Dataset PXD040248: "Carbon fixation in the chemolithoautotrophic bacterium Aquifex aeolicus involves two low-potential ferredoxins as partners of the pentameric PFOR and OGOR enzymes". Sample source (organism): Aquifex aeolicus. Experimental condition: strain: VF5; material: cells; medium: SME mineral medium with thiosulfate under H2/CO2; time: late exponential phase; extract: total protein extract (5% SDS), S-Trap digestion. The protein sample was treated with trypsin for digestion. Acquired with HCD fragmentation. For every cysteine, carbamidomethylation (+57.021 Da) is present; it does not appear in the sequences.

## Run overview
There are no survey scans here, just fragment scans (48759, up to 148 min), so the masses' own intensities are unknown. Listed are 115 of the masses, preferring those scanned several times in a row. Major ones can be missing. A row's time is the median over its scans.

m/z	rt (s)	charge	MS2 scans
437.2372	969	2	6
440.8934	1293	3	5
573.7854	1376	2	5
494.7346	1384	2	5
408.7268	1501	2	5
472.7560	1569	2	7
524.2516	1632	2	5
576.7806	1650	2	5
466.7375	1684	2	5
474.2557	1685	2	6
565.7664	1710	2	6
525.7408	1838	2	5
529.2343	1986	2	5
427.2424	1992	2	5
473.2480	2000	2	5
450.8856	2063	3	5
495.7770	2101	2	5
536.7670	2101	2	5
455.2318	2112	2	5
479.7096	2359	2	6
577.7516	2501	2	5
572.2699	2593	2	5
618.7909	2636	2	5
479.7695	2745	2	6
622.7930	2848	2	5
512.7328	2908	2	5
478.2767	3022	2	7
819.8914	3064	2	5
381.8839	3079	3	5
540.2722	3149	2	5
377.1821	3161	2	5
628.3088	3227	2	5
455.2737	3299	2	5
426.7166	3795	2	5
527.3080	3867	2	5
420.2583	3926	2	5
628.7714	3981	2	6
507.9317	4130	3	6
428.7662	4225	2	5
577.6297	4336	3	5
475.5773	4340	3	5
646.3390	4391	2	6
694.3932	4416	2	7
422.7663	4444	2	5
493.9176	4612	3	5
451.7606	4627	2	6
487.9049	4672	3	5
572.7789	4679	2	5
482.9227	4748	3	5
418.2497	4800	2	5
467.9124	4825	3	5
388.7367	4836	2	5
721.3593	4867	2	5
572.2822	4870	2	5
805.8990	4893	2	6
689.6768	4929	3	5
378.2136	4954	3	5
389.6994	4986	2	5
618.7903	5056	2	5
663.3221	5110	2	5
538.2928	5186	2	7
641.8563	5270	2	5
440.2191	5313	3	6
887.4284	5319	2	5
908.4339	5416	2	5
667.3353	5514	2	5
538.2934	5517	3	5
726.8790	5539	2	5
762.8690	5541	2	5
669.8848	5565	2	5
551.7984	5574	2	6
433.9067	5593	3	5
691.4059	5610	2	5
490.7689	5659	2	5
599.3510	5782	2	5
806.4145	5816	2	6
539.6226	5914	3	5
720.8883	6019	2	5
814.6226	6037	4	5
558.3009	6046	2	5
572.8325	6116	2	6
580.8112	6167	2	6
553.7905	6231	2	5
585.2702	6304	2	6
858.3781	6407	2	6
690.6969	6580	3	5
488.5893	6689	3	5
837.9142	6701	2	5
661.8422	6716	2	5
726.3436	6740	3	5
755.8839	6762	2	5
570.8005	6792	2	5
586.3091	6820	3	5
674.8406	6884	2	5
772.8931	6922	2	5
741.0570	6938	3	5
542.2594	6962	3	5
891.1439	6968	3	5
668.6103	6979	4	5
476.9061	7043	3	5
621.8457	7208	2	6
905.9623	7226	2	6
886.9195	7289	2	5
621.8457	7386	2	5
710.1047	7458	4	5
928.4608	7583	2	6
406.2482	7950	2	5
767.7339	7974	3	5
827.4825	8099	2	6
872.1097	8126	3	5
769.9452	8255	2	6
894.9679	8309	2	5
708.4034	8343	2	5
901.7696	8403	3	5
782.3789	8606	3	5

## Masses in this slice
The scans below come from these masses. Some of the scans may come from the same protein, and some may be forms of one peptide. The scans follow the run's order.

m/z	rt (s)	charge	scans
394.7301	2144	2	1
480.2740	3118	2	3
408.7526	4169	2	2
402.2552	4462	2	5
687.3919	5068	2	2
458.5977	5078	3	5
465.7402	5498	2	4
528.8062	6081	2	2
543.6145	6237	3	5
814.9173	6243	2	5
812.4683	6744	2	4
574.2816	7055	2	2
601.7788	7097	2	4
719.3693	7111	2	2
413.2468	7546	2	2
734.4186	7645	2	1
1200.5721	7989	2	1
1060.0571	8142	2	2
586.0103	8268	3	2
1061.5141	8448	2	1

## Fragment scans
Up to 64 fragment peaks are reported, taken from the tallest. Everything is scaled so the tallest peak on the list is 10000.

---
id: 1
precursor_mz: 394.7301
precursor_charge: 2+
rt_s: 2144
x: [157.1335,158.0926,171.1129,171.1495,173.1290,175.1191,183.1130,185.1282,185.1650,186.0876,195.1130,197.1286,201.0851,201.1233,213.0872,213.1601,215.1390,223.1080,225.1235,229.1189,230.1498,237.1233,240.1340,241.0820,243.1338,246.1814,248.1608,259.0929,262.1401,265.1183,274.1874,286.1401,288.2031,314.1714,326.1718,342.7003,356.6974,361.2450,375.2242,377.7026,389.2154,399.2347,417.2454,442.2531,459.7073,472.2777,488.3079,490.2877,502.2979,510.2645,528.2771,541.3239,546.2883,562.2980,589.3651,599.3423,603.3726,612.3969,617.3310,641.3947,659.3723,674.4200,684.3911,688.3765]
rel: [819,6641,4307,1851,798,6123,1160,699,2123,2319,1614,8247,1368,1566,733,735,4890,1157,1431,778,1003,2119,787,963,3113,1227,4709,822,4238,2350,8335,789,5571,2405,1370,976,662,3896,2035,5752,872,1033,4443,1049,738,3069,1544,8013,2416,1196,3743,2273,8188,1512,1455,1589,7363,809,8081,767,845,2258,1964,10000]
What each peak is: 248.1608 -> y2; 361.2450 -> y3; 490.2877 -> y4; 603.3726 -> y5; 186.0876 -> b2; 230.1498 -> y2-H2O; 472.2777 -> y4-H2O; 158.0926 -> a2; 314.1714 -> int(ALE)
Top candidate: NALELTK (firm, 99%)
From: 5-methyltetrahydropteroyltriglutamate--homocysteine methyltransferase (metE, O67606)

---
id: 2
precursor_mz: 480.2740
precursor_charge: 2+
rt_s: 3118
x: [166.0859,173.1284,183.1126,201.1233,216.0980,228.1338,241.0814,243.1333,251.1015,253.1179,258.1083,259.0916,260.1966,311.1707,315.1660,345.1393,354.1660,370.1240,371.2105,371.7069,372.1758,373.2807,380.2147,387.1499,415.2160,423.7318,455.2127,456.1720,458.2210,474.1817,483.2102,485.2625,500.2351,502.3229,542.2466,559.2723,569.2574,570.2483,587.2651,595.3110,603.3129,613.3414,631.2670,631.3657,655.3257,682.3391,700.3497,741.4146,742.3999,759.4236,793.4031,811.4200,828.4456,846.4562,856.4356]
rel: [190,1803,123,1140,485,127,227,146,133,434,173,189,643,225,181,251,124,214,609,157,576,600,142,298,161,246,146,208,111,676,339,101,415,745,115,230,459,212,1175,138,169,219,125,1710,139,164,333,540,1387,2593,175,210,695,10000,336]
What each peak is: 260.1966 -> y2; 373.2807 -> y3; 502.3229 -> y4; 631.3657 -> y5; 759.4236 -> y6; 380.2147 -> y6^2+; 846.4562 -> y7; 423.7318 -> y7^2+; 201.1233 -> b2; 458.2210 -> b4; 587.2651 -> b5; 700.3497 -> b6; 741.4146 -> y6-H2O; 742.3999 -> y6-NH3; 371.2105 -> y6-H2O^2+; 828.4456 -> y7-H2O; 415.2160 -> y7-NH3^2+; 183.1126 -> b2-H2O; 311.1707 -> b3-H2O; 569.2574 -> b5-H2O; 682.3391 -> b6-H2O; 173.1284 -> a2; 559.2723 -> a5; 216.0980 -> int(SQ); 241.0814 -> int(EE-H2O); 243.1333 -> int(EL); 258.1083 -> int(QE); 259.0916 -> int(EE); 345.1393 -> int(SQE); 354.1660 -> int(EEL-H2O); 372.1758 -> int(EEL); 387.1499 -> int(QEE); 474.1817 -> int(SQEE); 485.2625 -> int(EELI); 500.2351 -> int(QEEL)
Top candidate: ISQEELIK (firm, 99%)
From: 5-methyltetrahydropteroyltriglutamate--homocysteine methyltransferase (metE, O67606)

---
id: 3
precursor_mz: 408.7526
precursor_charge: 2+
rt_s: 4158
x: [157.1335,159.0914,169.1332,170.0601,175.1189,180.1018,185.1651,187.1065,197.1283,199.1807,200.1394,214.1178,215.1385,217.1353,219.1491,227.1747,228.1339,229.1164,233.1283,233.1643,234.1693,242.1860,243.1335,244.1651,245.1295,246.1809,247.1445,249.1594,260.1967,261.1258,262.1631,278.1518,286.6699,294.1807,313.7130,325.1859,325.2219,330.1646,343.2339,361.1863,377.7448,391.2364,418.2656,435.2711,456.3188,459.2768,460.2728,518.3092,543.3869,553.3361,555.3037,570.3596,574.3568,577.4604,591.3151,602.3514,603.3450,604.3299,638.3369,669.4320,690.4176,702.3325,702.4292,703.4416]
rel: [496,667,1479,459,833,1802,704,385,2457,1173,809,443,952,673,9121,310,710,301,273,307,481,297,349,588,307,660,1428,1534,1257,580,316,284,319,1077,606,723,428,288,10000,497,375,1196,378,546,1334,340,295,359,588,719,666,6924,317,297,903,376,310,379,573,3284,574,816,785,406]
What each peak is: 246.1809 -> y2; 343.2339 -> y3; 456.3188 -> y4; 570.3596 -> y5; 669.4320 -> y6; 247.1445 -> b2; 361.1863 -> b3; 325.2219 -> y3-H2O; 553.3361 -> y5-NH3; 219.1491 -> a2; 169.1332 -> int(PV-CO); 197.1283 -> int(PV); 200.1394 -> int(NL-CO); 214.1178 -> int(VN); 228.1339 -> int(NL); 325.1859 -> int(NLP)
Top candidate: FVNLPVK (firm, 99%)
From: 5-methyltetrahydropteroyltriglutamate--homocysteine methyltransferase (metE, O67606)

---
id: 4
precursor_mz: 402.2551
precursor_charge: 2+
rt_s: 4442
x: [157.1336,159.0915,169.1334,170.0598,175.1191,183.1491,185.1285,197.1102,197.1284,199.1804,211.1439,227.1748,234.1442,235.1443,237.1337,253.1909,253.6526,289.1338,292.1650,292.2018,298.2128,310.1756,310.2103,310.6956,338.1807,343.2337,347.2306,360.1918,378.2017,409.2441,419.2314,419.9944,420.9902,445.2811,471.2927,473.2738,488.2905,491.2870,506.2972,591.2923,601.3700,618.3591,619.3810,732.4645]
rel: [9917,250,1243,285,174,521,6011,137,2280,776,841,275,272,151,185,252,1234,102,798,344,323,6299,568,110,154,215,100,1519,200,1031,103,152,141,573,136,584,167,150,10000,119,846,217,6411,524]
What each peak is: 310.1756 -> y2; 409.2441 -> y3; 506.2972 -> y4; 253.6526 -> y4^2+; 619.3810 -> y5; 732.4645 -> y6; 185.1285 -> b2; 298.2128 -> b3; 292.1650 -> y2-H2O; 157.1336 -> a2; 169.1334 -> int(PV-CO); 183.1491 -> int(LP-CO); 197.1284 -> int(PV); 199.1804 -> int(LL-CO); 211.1439 -> int(LP); 227.1748 -> int(LL); 310.2103 -> int(LPV); 360.1918 -> int(PVY); 473.2738 -> int(LPVY)
Top candidate: ALLPVYK (firm, 99%)
From: 5-methyltetrahydropteroyltriglutamate--homocysteine methyltransferase (metE, O67606)

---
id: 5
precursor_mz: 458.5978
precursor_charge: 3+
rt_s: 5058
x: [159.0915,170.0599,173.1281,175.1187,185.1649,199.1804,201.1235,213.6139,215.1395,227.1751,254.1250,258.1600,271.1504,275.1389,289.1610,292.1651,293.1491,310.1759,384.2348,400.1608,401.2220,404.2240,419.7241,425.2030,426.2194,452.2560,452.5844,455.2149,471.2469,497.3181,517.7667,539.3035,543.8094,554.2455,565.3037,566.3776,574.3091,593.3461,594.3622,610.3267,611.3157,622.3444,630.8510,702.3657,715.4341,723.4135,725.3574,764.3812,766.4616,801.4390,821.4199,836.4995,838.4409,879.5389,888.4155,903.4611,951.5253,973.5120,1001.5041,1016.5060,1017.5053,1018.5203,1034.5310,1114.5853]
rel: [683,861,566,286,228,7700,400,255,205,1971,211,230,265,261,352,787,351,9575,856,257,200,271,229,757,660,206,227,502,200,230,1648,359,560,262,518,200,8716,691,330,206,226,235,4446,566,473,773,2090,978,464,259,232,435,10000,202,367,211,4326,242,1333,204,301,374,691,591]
What each peak is: 310.1759 -> y2; 425.2030 -> y3; 554.2455 -> y4; 764.3812 -> y6; 1034.5310 -> y8; 517.7667 -> y8^2+; 574.3091 -> y9^2+; 630.8510 -> y10^2+; 227.1751 -> b2; 292.1651 -> y2-H2O; 293.1491 -> y2-NH3; 903.4611 -> y7-NH3; 1017.5053 -> y8-NH3; 565.3037 -> y9-H2O^2+; 199.1804 -> a2; 271.1504 -> int(NR); 384.2348 -> int(INR); 455.2149 -> int(PLED); 497.3181 -> int(LINR)
Top candidate: LLINRPLEDYK (firm, 99%)
From: 5-methyltetrahydropteroyltriglutamate--homocysteine methyltransferase (metE, O67606)

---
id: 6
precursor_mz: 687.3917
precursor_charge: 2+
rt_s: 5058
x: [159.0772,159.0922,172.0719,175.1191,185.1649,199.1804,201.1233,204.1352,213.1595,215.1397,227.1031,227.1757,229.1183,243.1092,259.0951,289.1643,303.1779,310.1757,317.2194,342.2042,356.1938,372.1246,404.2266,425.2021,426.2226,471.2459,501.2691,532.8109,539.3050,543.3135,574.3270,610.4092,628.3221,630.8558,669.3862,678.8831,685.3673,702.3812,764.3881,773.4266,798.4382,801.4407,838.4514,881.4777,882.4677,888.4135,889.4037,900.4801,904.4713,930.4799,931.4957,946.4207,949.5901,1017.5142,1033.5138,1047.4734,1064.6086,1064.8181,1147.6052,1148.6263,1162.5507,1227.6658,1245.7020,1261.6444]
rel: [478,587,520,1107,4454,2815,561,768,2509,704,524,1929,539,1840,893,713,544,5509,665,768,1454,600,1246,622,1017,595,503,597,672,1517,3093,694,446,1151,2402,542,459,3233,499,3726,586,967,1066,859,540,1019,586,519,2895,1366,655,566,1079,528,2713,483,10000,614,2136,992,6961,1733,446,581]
The same neutral mass as scan 5, in a different charge state and at about the same time. Recurring here: that scan's b2, y2, y3, y6 and y10^2+.
What each peak is: 310.1757 -> y2; 425.2021 -> y3; 764.3881 -> y6; 1147.6052 -> y9; 630.8558 -> y10^2+; 227.1757 -> b2; 610.4092 -> b5; 949.5901 -> b8; 1064.6086 -> b9; 532.8109 -> b9^2+; 1227.6658 -> b10; 1017.5142 -> y8-NH3; 199.1804 -> a2; 678.8831 -> p-NH3^2+
Top candidate: LLINRPLEDYK (firm, 99%)
From: 5-methyltetrahydropteroyltriglutamate--homocysteine methyltransferase (metE, O67606)
Probable second peptide in the scan: IVEEMAQGLTQR/2 at m/z 687.85, with 175.1191 -> y1; 213.1595 -> b2; 303.1779 -> y2; 342.2042 -> b3; 404.2266 -> y3; 471.2459 -> b4; 574.3270 -> y5; 773.4266 -> y7; 904.4713 -> y8; 1033.5138 -> y9; 1162.5507 -> y10

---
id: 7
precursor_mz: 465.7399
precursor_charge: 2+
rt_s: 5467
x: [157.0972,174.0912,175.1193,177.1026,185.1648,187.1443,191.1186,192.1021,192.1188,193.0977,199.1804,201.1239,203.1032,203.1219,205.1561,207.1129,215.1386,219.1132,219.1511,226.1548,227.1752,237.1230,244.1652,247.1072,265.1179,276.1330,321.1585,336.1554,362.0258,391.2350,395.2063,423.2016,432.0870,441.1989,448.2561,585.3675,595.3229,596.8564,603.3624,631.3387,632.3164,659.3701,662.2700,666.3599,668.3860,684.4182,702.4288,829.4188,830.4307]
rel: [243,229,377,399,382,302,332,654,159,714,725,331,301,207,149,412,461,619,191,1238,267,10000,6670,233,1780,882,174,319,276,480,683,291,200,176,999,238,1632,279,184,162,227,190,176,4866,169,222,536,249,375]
What each peak is: 244.1652 -> y2; 391.2350 -> y3; 448.2561 -> y4; 595.3229 -> y5; 666.3599 -> y6; 829.4188 -> y7; 265.1179 -> b2; 336.1554 -> b3; 226.1548 -> y2-H2O; 247.1072 -> b2-H2O; 237.1230 -> a2; 191.1186 -> int(AF-CO); 219.1132 -> int(AF); 276.1330 -> int(AFG); 423.2016 -> int(AFGF)
Top candidate: TYAFGFPK (firm, 99%)
From: 5-methyltetrahydropteroyltriglutamate--homocysteine methyltransferase (metE, O67606)

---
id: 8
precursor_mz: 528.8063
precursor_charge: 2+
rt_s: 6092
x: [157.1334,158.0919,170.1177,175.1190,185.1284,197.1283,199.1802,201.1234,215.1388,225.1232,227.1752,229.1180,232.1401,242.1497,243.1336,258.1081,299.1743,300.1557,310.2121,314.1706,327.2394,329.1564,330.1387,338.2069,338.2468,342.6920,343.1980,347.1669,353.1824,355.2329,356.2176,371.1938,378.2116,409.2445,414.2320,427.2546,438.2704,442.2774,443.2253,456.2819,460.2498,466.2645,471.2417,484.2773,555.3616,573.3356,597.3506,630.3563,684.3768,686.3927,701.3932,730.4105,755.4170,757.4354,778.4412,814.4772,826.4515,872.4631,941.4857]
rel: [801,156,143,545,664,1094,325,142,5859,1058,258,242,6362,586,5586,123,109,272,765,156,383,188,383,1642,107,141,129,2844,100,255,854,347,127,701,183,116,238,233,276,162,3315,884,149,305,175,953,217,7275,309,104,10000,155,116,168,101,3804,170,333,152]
What each peak is: 175.1190 -> y1; 232.1401 -> y2; 347.1669 -> y3; 460.2498 -> y4; 573.3356 -> y5; 630.3563 -> y6; 701.3932 -> y7; 814.4772 -> y8; 243.1336 -> b2; 356.2176 -> b3; 427.2546 -> b4; 484.2773 -> b5; 158.0919 -> y1-NH3; 329.1564 -> y3-H2O; 330.1387 -> y3-NH3; 443.2253 -> y4-NH3; 225.1232 -> b2-H2O; 338.2069 -> b3-H2O; 409.2445 -> b4-H2O; 466.2645 -> b5-H2O; 215.1388 -> a2; 456.2819 -> a5; 157.1334 -> int(IA-CO); 185.1284 -> int(IA); 199.1802 -> int(LI-CO); 201.1234 -> int(IN[+0.9840]-CO); 227.1752 -> int(LI); 229.1180 -> int(IN[+0.9840]); 242.1497 -> int(IAG); 355.2329 -> int(LIAG)
Top candidate: ELIAGIIN[+0.9840]GR (firm, 99%)
From: 5-methyltetrahydropteroyltriglutamate--homocysteine methyltransferase (metE, O67606)

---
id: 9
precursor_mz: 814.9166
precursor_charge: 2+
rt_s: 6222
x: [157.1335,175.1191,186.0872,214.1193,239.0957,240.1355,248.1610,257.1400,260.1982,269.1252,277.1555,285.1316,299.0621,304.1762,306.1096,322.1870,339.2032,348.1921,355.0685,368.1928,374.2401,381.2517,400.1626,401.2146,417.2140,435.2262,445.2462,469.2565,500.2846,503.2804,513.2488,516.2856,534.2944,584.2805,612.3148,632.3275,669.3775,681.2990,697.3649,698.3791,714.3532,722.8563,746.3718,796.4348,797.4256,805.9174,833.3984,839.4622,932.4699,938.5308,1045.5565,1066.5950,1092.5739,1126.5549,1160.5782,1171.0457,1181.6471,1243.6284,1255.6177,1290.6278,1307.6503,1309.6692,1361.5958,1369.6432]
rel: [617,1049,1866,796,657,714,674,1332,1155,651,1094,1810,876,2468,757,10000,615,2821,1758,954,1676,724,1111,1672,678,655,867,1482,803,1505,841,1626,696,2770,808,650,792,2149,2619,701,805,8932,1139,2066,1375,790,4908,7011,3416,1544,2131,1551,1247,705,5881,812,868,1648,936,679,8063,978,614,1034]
What each peak is: 260.1982 -> y2; 374.2401 -> y3; 503.2804 -> y4; 632.3275 -> y5; 746.3718 -> y6; 833.3984 -> y7; 932.4699 -> y8; 1045.5565 -> y9; 1160.5782 -> y10; 1307.6503 -> y11; 722.8563 -> y12^2+; 322.1870 -> b3; 469.2565 -> b4; 584.2805 -> b5; 697.3649 -> b6; 796.4348 -> b7; 1126.5549 -> b10; 1369.6432 -> b12; 1290.6278 -> y11-NH3; 714.3532 -> y12-NH3^2+; 304.1762 -> b3-H2O; 157.1335 -> a2; 669.3775 -> a6; 805.9174 -> p-H2O^2+; 400.1626 -> int(HFD); 513.2488 -> int(LHFD)
Top candidate: ALHFDLVSNEENLK (firm, 99%)
From: 5-methyltetrahydropteroyltriglutamate--homocysteine methyltransferase (metE, O67606)

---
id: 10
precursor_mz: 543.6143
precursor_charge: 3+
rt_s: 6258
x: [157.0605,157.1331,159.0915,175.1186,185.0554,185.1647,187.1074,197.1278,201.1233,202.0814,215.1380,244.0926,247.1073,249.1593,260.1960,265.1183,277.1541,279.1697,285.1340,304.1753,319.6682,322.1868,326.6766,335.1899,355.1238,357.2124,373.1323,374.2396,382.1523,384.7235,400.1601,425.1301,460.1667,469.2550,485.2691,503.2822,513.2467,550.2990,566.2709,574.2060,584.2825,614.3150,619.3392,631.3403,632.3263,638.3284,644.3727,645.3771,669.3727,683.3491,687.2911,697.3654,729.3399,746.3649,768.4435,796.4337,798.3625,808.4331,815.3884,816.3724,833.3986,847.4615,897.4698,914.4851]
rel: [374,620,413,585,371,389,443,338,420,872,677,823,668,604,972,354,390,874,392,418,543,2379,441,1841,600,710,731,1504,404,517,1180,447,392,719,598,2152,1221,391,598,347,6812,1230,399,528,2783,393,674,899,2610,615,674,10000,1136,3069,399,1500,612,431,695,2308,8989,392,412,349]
The same neutral mass as scan 9, in a different charge state. The peaks in common include scan 9's b6, b7, y2, y3, y4, y5, y6 and y7.
What each peak is: 260.1960 -> y2; 374.2396 -> y3; 503.2822 -> y4; 632.3263 -> y5; 746.3649 -> y6; 833.3986 -> y7; 322.1868 -> b3; 469.2550 -> b4; 584.2825 -> b5; 697.3654 -> b6; 796.4337 -> b7; 357.2124 -> y3-NH3; 485.2691 -> y4-H2O; 614.3150 -> y5-H2O; 729.3399 -> y6-NH3; 815.3884 -> y7-H2O; 816.3724 -> y7-NH3; 304.1753 -> b3-H2O; 566.2709 -> b5-H2O; 157.1331 -> a2; 669.3727 -> a6; 768.4435 -> a7; 187.1074 -> int(VS); 202.0814 -> int(SN); 244.0926 -> int(NE); 285.1340 -> int(HF); 355.1238 -> int(NEE-H2O); 373.1323 -> int(NEE); 400.1601 -> int(HFD); 460.1667 -> int(SNEE); 513.2467 -> int(LHFD)
Top candidate: ALHFDLVSNEENLK (firm, 99%)
From: 5-methyltetrahydropteroyltriglutamate--homocysteine methyltransferase (metE, O67606)

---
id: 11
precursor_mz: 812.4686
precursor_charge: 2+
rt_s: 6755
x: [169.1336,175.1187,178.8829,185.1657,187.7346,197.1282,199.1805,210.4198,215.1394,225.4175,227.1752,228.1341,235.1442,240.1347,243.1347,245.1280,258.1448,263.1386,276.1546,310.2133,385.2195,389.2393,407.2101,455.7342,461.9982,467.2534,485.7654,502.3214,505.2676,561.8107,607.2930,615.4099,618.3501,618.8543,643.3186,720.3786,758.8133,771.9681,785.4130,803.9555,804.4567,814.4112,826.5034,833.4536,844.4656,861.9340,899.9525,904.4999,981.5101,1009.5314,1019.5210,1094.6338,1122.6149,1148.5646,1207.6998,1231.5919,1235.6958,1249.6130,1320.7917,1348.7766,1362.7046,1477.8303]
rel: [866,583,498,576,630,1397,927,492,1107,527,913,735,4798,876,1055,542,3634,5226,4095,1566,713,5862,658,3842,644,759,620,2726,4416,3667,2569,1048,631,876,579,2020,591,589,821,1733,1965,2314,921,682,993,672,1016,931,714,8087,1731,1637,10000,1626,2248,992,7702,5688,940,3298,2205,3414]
What each peak is: 276.1546 -> y2; 389.2393 -> y3; 502.3214 -> y4; 615.4099 -> y5; 385.2195 -> b3; 407.2101 -> b7^2+; 455.7342 -> b8^2+; 1009.5314 -> b9; 505.2676 -> b9^2+; 1122.6149 -> b10; 561.8107 -> b10^2+; 1235.6958 -> b11; 618.3501 -> b11^2+; 1348.7766 -> b12; 1477.8303 -> b13; 258.1448 -> y2-H2O; 1207.6998 -> a11; 1320.7917 -> a12; 803.9555 -> p-NH3^2+; 169.1336 -> int(PV-CO); 197.1282 -> int(PV); 199.1805 -> int(II-CO); 215.1394 -> int(LE-CO); 227.1752 -> int(II); 243.1347 -> int(LE); 310.2133 -> int(LPV); 618.8543 -> b11^2+ M+1; 804.4567 -> p-NH3^2+ M+1
Top candidate: RVEEEGLPVIILEK (firm, 99%)
From: 5-methyltetrahydropteroyltriglutamate--homocysteine methyltransferase (metE, O67606)
Probable second peptide in the scan: VYITEDALITETEK/2 at m/z 812.92, with 263.1386 -> b2; 607.2930 -> y5; 720.3786 -> y6; 904.4999 -> y8; 1019.5210 -> y9; 1148.5646 -> y10; 1249.6130 -> y11; 1362.7046 -> y12

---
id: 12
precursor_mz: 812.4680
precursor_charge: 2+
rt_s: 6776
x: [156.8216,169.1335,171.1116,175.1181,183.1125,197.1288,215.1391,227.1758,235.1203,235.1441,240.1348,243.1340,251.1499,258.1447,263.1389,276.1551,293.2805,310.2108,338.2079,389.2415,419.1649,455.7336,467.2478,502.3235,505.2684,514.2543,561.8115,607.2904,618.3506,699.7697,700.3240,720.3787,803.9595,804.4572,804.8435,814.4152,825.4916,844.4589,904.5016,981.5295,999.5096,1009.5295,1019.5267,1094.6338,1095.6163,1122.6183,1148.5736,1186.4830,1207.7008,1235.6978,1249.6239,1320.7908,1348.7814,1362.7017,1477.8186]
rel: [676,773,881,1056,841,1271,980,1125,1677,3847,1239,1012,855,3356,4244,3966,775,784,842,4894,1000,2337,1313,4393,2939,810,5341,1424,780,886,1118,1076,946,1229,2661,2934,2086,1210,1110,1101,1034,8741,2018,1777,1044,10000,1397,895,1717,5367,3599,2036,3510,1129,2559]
Same precursor as scan 11 and at about the same time. Recurring here: that scan's b10^2+, b11, b11^2+, b12, b13, y2, y3 and y4.
What each peak is: 276.1551 -> y2; 389.2415 -> y3; 502.3235 -> y4; 700.3240 -> b6; 455.7336 -> b8^2+; 1009.5295 -> b9; 505.2684 -> b9^2+; 1122.6183 -> b10; 561.8115 -> b10^2+; 1235.6978 -> b11; 618.3506 -> b11^2+; 1348.7814 -> b12; 1477.8186 -> b13; 258.1447 -> y2-H2O; 981.5295 -> a9; 1207.7008 -> a11; 1320.7908 -> a12; 803.9595 -> p-NH3^2+; 169.1335 -> int(PV-CO); 171.1116 -> int(GL); 197.1288 -> int(PV); 215.1391 -> int(LE-CO); 227.1758 -> int(II); 243.1340 -> int(LE); 310.2108 -> int(LPV); 804.4572 -> p-NH3^2+ M+1
Top candidate: RVEEEGLPVIILEK (firm, 99%)
From: 5-methyltetrahydropteroyltriglutamate--homocysteine methyltransferase (metE, O67606)

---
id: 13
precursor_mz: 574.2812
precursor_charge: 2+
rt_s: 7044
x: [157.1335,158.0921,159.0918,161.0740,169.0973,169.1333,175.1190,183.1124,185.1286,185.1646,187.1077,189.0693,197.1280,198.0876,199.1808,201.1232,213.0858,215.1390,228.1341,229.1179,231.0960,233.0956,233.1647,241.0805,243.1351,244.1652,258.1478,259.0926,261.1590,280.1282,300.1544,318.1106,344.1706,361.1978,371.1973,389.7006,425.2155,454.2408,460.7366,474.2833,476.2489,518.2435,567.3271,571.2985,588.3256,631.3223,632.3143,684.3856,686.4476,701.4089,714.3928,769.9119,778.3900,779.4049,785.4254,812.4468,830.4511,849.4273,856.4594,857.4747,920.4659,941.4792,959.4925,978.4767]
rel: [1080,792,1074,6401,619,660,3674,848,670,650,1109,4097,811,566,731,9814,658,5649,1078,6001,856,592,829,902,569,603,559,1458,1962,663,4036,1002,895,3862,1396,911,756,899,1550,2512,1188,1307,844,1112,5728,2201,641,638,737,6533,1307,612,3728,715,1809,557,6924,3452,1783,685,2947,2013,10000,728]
What each peak is: 175.1190 -> y1; 361.1978 -> y2; 474.2833 -> y3; 588.3256 -> y4; 701.4089 -> y5; 830.4511 -> y6; 959.4925 -> y7; 189.0693 -> b2; 318.1106 -> b3; 158.0921 -> y1-NH3; 344.1706 -> y2-NH3; 571.2985 -> y4-NH3; 684.3856 -> y5-NH3; 812.4468 -> y6-H2O; 941.4792 -> y7-H2O; 161.0740 -> a2; 215.1390 -> int(EL-CO); 228.1341 -> int(LN); 231.0960 -> int(EE-CO); 241.0805 -> int(EE-H2O); 243.1351 -> int(EL); 259.0926 -> int(EE); 159.0918 -> imm W
Top candidate: GMEELNLWR (firm, 99%)
From: 5-methyltetrahydropteroyltriglutamate--homocysteine methyltransferase (metE, O67606)
Probable second peptide in the scan: DLAAFIM[+15.9949]SHK/2 at m/z 574.79, with 229.1179 -> b2; 300.1544 -> b3; 631.3223 -> y5; 778.3900 -> y6; 849.4273 -> y7; 920.4659 -> y8

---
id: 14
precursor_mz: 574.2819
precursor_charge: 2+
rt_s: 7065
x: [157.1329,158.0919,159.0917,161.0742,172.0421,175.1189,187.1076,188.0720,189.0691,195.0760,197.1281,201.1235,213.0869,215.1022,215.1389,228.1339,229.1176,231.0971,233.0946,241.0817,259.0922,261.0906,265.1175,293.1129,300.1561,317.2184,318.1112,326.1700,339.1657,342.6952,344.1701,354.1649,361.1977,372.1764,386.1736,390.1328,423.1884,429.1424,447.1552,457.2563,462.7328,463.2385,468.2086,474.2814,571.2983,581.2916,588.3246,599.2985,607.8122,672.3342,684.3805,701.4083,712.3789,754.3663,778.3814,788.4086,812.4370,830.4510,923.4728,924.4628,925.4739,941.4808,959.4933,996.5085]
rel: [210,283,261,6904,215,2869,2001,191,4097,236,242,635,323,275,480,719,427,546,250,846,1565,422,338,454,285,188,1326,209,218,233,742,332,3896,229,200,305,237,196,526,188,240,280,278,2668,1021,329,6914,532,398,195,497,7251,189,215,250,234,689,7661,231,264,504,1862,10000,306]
The same precursor as scan 13 and at about the same time. Shared peaks include that scan's b3, y1, y2, y3, y4, y5, y6 and y7.
What each peak is: 175.1189 -> y1; 361.1977 -> y2; 474.2814 -> y3; 588.3246 -> y4; 701.4083 -> y5; 830.4510 -> y6; 959.4933 -> y7; 189.0691 -> b2; 318.1112 -> b3; 447.1552 -> b4; 158.0919 -> y1-NH3; 344.1701 -> y2-NH3; 457.2563 -> y3-NH3; 571.2983 -> y4-NH3; 684.3805 -> y5-NH3; 342.6952 -> y5-NH3^2+; 812.4370 -> y6-H2O; 941.4808 -> y7-H2O; 429.1424 -> b4-H2O; 161.0742 -> a2; 228.1339 -> int(LN); 231.0971 -> int(EE-CO); 233.0946 -> int(ME-CO); 241.0817 -> int(EE-H2O); 259.0922 -> int(EE); 261.0906 -> int(ME); 354.1649 -> int(EEL-H2O); 372.1764 -> int(EEL); 390.1328 -> int(MEE); 159.0917 -> imm W
Top candidate: GMEELNLWR (firm, 99%)
From: 5-methyltetrahydropteroyltriglutamate--homocysteine methyltransferase (metE, O67606)
Probable second peptide in the scan: DVYEAFAHDDIQGLK/3 at m/z 574.28, with 215.1022 -> b2; 317.2184 -> y3; 788.4086 -> y7; 925.4739 -> y8; 996.5085 -> y9

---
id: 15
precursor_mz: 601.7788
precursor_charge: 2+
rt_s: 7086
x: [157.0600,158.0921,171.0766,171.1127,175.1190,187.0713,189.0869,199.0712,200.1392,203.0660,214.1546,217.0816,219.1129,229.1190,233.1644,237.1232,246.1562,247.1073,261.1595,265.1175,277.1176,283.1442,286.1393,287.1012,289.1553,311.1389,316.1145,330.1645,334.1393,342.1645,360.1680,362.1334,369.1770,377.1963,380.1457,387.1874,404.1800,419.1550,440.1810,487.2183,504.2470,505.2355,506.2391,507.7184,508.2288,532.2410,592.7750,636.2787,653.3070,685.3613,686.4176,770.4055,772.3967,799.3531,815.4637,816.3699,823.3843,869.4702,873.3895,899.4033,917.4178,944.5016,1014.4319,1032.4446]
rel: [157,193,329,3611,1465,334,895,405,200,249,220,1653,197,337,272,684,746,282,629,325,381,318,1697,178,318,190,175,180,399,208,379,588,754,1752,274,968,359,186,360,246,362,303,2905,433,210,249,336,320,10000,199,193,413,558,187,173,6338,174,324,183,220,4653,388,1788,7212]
What each peak is: 175.1190 -> y1; 246.1562 -> y2; 377.1963 -> y3; 506.2391 -> y4; 653.3070 -> y5; 816.3699 -> y6; 917.4178 -> y7; 1032.4446 -> y8; 171.1127 -> b2; 286.1393 -> b3; 387.1874 -> b4; 158.0921 -> y1-NH3; 360.1680 -> y3-NH3; 636.2787 -> y5-NH3; 899.4033 -> y7-H2O; 1014.4319 -> y8-H2O; 507.7184 -> y8-H2O^2+; 369.1770 -> b4-H2O; 532.2410 -> b5-H2O; 592.7750 -> p-H2O^2+; 189.0869 -> int(DT-CO); 199.0712 -> int(DT-H2O); 217.0816 -> int(DT); 229.1190 -> int(LD); 237.1232 -> int(TY-CO); 247.1073 -> int(TY-H2O); 265.1175 -> int(TY); 277.1176 -> int(FE); 283.1442 -> int(YF-CO); 311.1389 -> int(YF); 330.1645 -> int(LDT); 362.1334 -> int(DTY-H2O); 380.1457 -> int(DTY); 440.1810 -> int(YFE)
Top candidate: GLDTYFEMAR (firm, 99%)
From: 5-methyltetrahydropteroyltriglutamate--homocysteine methyltransferase (metE, O67606)

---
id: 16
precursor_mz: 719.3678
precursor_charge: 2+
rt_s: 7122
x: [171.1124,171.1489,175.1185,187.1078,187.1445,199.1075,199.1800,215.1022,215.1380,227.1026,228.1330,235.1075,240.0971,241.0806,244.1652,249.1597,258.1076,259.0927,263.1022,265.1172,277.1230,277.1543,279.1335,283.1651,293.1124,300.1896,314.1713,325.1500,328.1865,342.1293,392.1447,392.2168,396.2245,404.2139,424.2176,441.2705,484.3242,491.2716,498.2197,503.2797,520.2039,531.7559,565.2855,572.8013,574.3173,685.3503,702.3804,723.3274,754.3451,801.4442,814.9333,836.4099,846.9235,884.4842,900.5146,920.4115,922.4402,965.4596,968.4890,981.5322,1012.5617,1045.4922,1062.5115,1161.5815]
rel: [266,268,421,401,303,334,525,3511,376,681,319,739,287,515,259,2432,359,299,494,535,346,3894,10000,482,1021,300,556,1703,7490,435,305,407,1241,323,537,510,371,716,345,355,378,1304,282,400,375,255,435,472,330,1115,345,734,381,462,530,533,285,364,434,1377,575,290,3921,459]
What each peak is: 723.3274 -> y6; 836.4099 -> y7; 965.4596 -> y8; 1062.5115 -> y9; 531.7559 -> y9^2+; 1161.5815 -> y10; 277.1543 -> b2; 1045.4922 -> y9-NH3; 249.1597 -> a2
Top candidate: YLVPELEGENFK (fair, 80%)
From: 5-methyltetrahydropteroyltriglutamate--homocysteine methyltransferase (metE, O67606), if the peptide is right

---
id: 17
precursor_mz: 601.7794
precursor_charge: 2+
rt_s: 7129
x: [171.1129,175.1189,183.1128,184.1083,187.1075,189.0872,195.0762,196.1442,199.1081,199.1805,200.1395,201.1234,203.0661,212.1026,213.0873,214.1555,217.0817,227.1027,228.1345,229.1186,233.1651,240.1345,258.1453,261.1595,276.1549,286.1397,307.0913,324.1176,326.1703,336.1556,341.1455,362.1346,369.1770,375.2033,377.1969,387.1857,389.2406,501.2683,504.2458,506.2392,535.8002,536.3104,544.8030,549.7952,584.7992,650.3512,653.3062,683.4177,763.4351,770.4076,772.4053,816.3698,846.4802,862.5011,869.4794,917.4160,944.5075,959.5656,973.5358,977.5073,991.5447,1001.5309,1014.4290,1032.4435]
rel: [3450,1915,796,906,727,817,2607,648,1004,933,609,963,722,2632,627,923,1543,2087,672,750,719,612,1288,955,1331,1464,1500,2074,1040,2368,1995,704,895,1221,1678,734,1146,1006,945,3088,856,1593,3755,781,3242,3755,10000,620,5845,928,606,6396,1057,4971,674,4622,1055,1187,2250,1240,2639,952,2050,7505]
The same precursor as scan 15. Recurring here: scan 15's b4, y1, y3, y4, y5, y6, y7 and y8.
What each peak is: 175.1189 -> y1; 377.1969 -> y3; 506.2392 -> y4; 653.3062 -> y5; 816.3698 -> y6; 917.4160 -> y7; 1032.4435 -> y8; 171.1129 -> b2; 286.1397 -> b3; 387.1857 -> b4; 1014.4290 -> y8-H2O; 369.1770 -> b4-H2O; 258.1453 -> a3
Top candidate: GLDTYFEMAR (firm, 99%)
From: 5-methyltetrahydropteroyltriglutamate--homocysteine methyltransferase (metE, O67606)
Probable second peptide in the scan: NPEVLNFLEK/2 at m/z 601.82, with 212.1026 -> b2; 276.1549 -> y2; 341.1455 -> b3; 389.2406 -> y3; 536.3104 -> y4; 650.3512 -> y5; 763.4351 -> y6; 862.5011 -> y7; 991.5447 -> y8

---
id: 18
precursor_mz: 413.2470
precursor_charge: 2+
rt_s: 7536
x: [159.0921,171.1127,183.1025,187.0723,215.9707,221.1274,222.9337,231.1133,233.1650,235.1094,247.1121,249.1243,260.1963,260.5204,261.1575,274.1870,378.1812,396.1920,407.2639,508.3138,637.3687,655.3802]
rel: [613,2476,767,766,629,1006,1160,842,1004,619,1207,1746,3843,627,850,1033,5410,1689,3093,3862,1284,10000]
What each peak is: 260.1963 -> y2; 407.2639 -> y3; 508.3138 -> y4; 655.3802 -> y5; 171.1127 -> b2; 637.3687 -> y5-H2O; 221.1274 -> int(FT-CO); 231.1133 -> int(FT-H2O); 233.1650 -> int(LF-CO); 249.1243 -> int(FT); 261.1575 -> int(LF); 378.1812 -> int(FTF-H2O); 396.1920 -> int(FTF)
Top candidate: GLFTFLK (firm, 98%)
From: 5-methyltetrahydropteroyltriglutamate--homocysteine methyltransferase (metE, O67606)

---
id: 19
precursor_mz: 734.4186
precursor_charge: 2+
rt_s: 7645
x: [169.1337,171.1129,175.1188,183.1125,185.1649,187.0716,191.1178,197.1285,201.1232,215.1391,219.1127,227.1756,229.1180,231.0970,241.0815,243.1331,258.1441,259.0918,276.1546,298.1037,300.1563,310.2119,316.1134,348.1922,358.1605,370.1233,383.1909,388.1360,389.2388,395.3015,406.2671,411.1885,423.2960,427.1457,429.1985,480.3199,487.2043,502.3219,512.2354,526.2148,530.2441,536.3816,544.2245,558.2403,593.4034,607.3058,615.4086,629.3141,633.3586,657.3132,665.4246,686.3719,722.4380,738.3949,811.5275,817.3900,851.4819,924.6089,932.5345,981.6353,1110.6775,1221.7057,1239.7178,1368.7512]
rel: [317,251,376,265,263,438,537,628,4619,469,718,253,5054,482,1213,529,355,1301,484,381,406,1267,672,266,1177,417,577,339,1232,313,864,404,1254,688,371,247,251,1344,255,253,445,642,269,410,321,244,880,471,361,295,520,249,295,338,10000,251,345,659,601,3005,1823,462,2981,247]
Against scan 12, the neutral mass is about 156.10 Da lighter. The peaks in common include scan 12's y2, y3 and y4. Shifted by that mass: scan 12's b6 to 544.2245 (b5 here).
What each peak is: 276.1546 -> y2; 389.2388 -> y3; 502.3219 -> y4; 615.4086 -> y5; 811.5275 -> y7; 406.2671 -> y7^2+; 924.6089 -> y8; 981.6353 -> y9; 1110.6775 -> y10; 1239.7178 -> y11; 1368.7512 -> y12; 229.1180 -> b2; 358.1605 -> b3; 487.2043 -> b4; 544.2245 -> b5; 657.3132 -> b6; 258.1441 -> y2-H2O; 1221.7057 -> y11-H2O; 526.2148 -> b5-H2O; 201.1232 -> a2; 629.3141 -> a6; 169.1337 -> int(PV-CO); 171.1129 -> int(GL); 187.0716 -> int(EG); 197.1285 -> int(PV); 215.1391 -> int(LE-CO); 227.1756 -> int(II); 231.0970 -> int(EE-CO); 241.0815 -> int(EE-H2O); 243.1331 -> int(LE); 259.0918 -> int(EE); 298.1037 -> int(EEG-H2O); 300.1563 -> int(EGL); 310.2119 -> int(LPV); 316.1134 -> int(EEG); 370.1233 -> int(EEE-H2O); 388.1360 -> int(EEE); 423.2960 -> int(LPVI); 429.1985 -> int(EEGL); 536.3816 -> int(PVIIL); 665.4246 -> int(PVIILE)
Top candidate: VEEEGLPVIILEK (firm, 99%)
From: 5-methyltetrahydropteroyltriglutamate--homocysteine methyltransferase (metE, O67606)

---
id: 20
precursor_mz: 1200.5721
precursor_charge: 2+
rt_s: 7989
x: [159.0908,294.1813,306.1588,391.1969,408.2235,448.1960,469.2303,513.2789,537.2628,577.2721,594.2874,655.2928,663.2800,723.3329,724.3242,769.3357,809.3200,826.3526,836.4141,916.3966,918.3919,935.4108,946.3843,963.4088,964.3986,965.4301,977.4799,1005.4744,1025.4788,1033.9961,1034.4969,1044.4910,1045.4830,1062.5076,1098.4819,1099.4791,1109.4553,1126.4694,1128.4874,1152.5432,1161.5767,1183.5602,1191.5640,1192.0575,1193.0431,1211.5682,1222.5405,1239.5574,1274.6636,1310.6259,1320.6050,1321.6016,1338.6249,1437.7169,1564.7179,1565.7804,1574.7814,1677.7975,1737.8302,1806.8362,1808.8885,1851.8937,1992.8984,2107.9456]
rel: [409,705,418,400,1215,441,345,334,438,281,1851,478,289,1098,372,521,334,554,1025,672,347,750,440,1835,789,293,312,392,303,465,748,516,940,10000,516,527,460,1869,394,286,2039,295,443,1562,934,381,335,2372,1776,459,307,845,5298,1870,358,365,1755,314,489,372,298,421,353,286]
What each peak is: 294.1813 -> y2; 408.2235 -> y3; 537.2628 -> y4; 594.2874 -> y5; 723.3329 -> y6; 836.4141 -> y7; 1062.5076 -> y9; 1161.5767 -> y10; 1274.6636 -> y11; 1437.7169 -> y12; 1574.7814 -> y13; 1737.8302 -> y14; 1851.8937 -> y15; 1033.9961 -> y17^2+; 448.1960 -> b3; 663.2800 -> b5; 826.3526 -> b6; 963.4088 -> b7; 1126.4694 -> b8; 1239.5574 -> b9; 1338.6249 -> b10; 1564.7179 -> b12; 1677.7975 -> b13; 1806.8362 -> b14; 1992.8984 -> b16; 391.1969 -> y3-NH3; 1044.4910 -> y9-H2O; 1045.4830 -> y9-NH3; 1025.4788 -> y17-NH3^2+; 809.3200 -> b6-NH3; 946.3843 -> b7-NH3; 1109.4553 -> b8-NH3; 1222.5405 -> b9-NH3; 1320.6050 -> b10-H2O; 1321.6016 -> b10-NH3; 306.1588 -> a2; 935.4108 -> a7; 1098.4819 -> a8; 1211.5682 -> a9; 1310.6259 -> a10; 1191.5640 -> p-H2O^2+; 1192.0575 -> p-NH3^2+; 469.2303 -> int(PELE); 513.2789 -> int(HYLV); 577.2721 -> int(YHYL); 655.2928 -> int(PELEGE); 159.0908 -> imm W; 1034.4969 -> y17^2+ M+1; 1099.4791 -> a8 M+1
Top candidate: WFNTNYHYLVPELEGENFK (firm, 99%)
From: 5-methyltetrahydropteroyltriglutamate--homocysteine methyltransferase (metE, O67606)

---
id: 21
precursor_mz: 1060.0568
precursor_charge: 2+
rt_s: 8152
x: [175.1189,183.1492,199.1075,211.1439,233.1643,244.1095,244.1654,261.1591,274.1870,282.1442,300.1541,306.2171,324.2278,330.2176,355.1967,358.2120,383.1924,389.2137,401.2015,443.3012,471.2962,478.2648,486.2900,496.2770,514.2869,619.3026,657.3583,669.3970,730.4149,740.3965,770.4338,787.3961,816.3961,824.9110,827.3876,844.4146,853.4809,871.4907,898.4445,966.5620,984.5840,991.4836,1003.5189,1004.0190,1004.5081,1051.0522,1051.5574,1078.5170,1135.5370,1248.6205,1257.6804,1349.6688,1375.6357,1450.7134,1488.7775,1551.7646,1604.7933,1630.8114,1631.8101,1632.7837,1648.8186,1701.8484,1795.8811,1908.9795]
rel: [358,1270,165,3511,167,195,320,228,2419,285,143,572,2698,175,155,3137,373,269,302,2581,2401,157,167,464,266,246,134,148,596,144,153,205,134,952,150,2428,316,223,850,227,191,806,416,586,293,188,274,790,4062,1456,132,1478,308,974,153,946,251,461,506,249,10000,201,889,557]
What each peak is: 175.1189 -> y1; 274.1870 -> y2; 389.2137 -> y3; 619.3026 -> y5; 844.4146 -> y7; 991.4836 -> y8; 1078.5170 -> y9; 1135.5370 -> y10; 1248.6205 -> y11; 1349.6688 -> y12; 1450.7134 -> y13; 1551.7646 -> y14; 1648.8186 -> y15; 824.9110 -> y15^2+; 1795.8811 -> y16; 898.4445 -> y16^2+; 1908.9795 -> y17; 1003.5189 -> y18^2+; 211.1439 -> b2; 324.2278 -> b3; 471.2962 -> b4; 669.3970 -> b6; 871.4907 -> b8; 984.5840 -> b9; 827.3876 -> y7-NH3; 1630.8114 -> y15-H2O; 816.3961 -> y15-NH3^2+; 306.2171 -> b3-H2O; 853.4809 -> b8-H2O; 966.5620 -> b9-H2O; 1257.6804 -> b12-H2O; 183.1492 -> a2; 443.3012 -> a4; 1051.0522 -> p-H2O^2+; 199.1075 -> int(PT); 233.1643 -> int(LF-CO); 261.1591 -> int(LF); 282.1442 -> int(PTT-H2O); 300.1541 -> int(PTT); 358.2120 -> int(PLF); 401.2015 -> int(PTTT); 514.2869 -> int(PTTTI); 657.3583 -> int(PLFPTT); 1004.0190 -> y18^2+ M+1; 1051.5574 -> p-H2O^2+ M+1; 1631.8101 -> y15-H2O M+1
Top candidate: LPLFPTTTIGSFPQTEDVR (firm, 99%)
From: 5-methyltetrahydropteroyltriglutamate--homocysteine methyltransferase (metE, O67606)

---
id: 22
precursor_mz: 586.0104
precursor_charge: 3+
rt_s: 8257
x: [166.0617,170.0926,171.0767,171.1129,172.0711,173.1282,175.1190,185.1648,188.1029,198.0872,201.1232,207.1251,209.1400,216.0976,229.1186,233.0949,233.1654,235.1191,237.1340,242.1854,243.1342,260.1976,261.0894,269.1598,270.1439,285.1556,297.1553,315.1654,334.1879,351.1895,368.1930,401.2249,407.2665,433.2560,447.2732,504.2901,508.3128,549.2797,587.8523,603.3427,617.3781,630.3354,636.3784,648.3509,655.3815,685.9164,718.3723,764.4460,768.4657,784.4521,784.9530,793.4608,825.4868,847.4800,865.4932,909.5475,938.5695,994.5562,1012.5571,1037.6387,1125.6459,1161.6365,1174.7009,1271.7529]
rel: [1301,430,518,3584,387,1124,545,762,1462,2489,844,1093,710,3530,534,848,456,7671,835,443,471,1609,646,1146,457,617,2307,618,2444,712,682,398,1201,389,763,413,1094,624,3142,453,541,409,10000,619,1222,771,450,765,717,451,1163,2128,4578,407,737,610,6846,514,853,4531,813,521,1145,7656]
Against scan 18, this peptide measures about 930.53 Da heavier. Recurring here: scan 18's b2, y2, y3, y4 and y5.
What each peak is: 260.1976 -> y2; 407.2665 -> y3; 508.3128 -> y4; 655.3815 -> y5; 768.4657 -> y6; 825.4868 -> y7; 938.5695 -> y8; 1037.6387 -> y9; 1174.7009 -> y10; 587.8523 -> y10^2+; 1271.7529 -> y11; 636.3784 -> y11^2+; 685.9164 -> y12^2+; 793.4608 -> y14^2+; 171.1129 -> b2; 285.1556 -> b3; 242.1854 -> y2-H2O; 784.4521 -> y14-H2O^2+; 784.9530 -> y14-NH3^2+; 368.1930 -> b4-H2O; 351.1895 -> b7-H2O^2+; 173.1282 -> int(TV-CO); 188.1029 -> int(NT-CO); 198.0872 -> int(NT-H2O); 201.1232 -> int(TV); 207.1251 -> int(PH-CO); 209.1400 -> int(HV-CO); 216.0976 -> int(NT); 235.1191 -> int(PH); 237.1340 -> int(HV); 297.1553 -> int(NTV-H2O); 315.1654 -> int(NTV); 334.1879 -> int(VPH); 433.2560 -> int(VPHV); 447.2732 -> int(PHVI); 504.2901 -> int(PHVIG); 617.3781 -> int(PHVIGL)
Top candidate: GINTVPHVIGLFTFLK (firm, 99%)
From: 5-methyltetrahydropteroyltriglutamate--homocysteine methyltransferase (metE, O67606)

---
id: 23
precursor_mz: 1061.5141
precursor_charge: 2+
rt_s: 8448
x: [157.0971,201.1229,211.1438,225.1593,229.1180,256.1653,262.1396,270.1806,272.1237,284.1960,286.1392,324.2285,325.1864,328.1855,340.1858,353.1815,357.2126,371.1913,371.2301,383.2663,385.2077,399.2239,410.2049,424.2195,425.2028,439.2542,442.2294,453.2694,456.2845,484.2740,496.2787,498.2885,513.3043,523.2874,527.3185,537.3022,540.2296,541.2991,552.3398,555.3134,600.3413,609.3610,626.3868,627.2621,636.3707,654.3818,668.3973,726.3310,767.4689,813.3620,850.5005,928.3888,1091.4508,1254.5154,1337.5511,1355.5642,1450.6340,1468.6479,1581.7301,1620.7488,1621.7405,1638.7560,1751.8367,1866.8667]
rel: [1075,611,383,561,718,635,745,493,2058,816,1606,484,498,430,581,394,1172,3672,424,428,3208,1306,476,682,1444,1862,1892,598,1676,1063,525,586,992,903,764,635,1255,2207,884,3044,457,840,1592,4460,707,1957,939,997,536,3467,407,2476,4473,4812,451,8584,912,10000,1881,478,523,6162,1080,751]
What each peak is: 262.1396 -> y2; 425.2028 -> y3; 540.2296 -> y4; 627.2621 -> y5; 726.3310 -> y6; 813.3620 -> y7; 928.3888 -> y8; 1091.4508 -> y9; 1254.5154 -> y10; 1355.5642 -> y11; 1468.6479 -> y12; 1581.7301 -> y13; 1638.7560 -> y14; 1751.8367 -> y15; 1866.8667 -> y16; 157.0971 -> b2; 256.1653 -> b3; 371.1913 -> b4; 484.2740 -> b5; 541.2991 -> b6; 654.3818 -> b7; 767.4689 -> b8; 1337.5511 -> y11-H2O; 1450.6340 -> y12-H2O; 1620.7488 -> y14-H2O; 353.1815 -> b4-H2O; 523.2874 -> b6-H2O; 636.3707 -> b7-H2O; 850.5005 -> b9-H2O; 456.2845 -> a5; 513.3043 -> a6; 626.3868 -> a7; 201.1229 -> int(DL-CO); 229.1180 -> int(DL); 272.1237 -> int(GVD); 284.1960 -> int(LGI); 286.1392 -> int(DLG); 328.1855 -> int(VDL); 385.2077 -> int(GVDL); 399.2239 -> int(DLGI); 1621.7405 -> y14-H2O M+1
Top candidate: VGVDLGILTYYDSVSDYDK (firm, 99%)
From: 5-methyltetrahydropteroyltriglutamate--homocysteine methyltransferase (metE, O67606)

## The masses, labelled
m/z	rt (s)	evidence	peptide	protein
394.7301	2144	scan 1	NALELTK	metE
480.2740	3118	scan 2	ISQEELIK	metE
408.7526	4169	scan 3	FVNLPVK	metE
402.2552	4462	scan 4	ALLPVYK	metE
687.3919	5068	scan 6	LLINRPLEDYK	metE
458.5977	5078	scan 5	LLINRPLEDYK	metE
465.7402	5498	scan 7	TYAFGFPK	metE
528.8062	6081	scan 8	ELIAGIIN[+0.9840]GR	metE
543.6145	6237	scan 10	ALHFDLVSNEENLK	metE
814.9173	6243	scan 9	ALHFDLVSNEENLK	metE
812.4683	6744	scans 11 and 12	RVEEEGLPVIILEK	metE
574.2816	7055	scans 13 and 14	GMEELNLWR	metE
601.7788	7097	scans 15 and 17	GLDTYFEMAR	metE
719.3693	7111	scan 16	YLVPELEGENFK (uncertain)	metE, if the peptide is right
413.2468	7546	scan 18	GLFTFLK	metE
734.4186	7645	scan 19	VEEEGLPVIILEK	metE
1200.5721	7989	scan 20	WFNTNYHYLVPELEGENFK	metE
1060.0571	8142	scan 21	LPLFPTTTIGSFPQTEDVR	metE
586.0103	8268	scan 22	GINTVPHVIGLFTFLK	metE
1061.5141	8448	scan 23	VGVDLGILTYYDSVSDYDK	metE

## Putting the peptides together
- Scans 1, 2, 3, 4, 5, 6, 7, 8, 9, 10, 11, 12, 13, 14, 15, 17, 18, 19, 20, 21, 22 and 23: 17 peptides of 5-methyltetrahydropteroyltriglutamate--homocysteine methyltransferase (metE, O67606). These scans cover residues 4-11, 30-46, 87-96, 99-135, 141-156, 163-176, 189-195, 238-277, 289-298 and 426-444 of its 761 residues. Scan 16 may belong here too.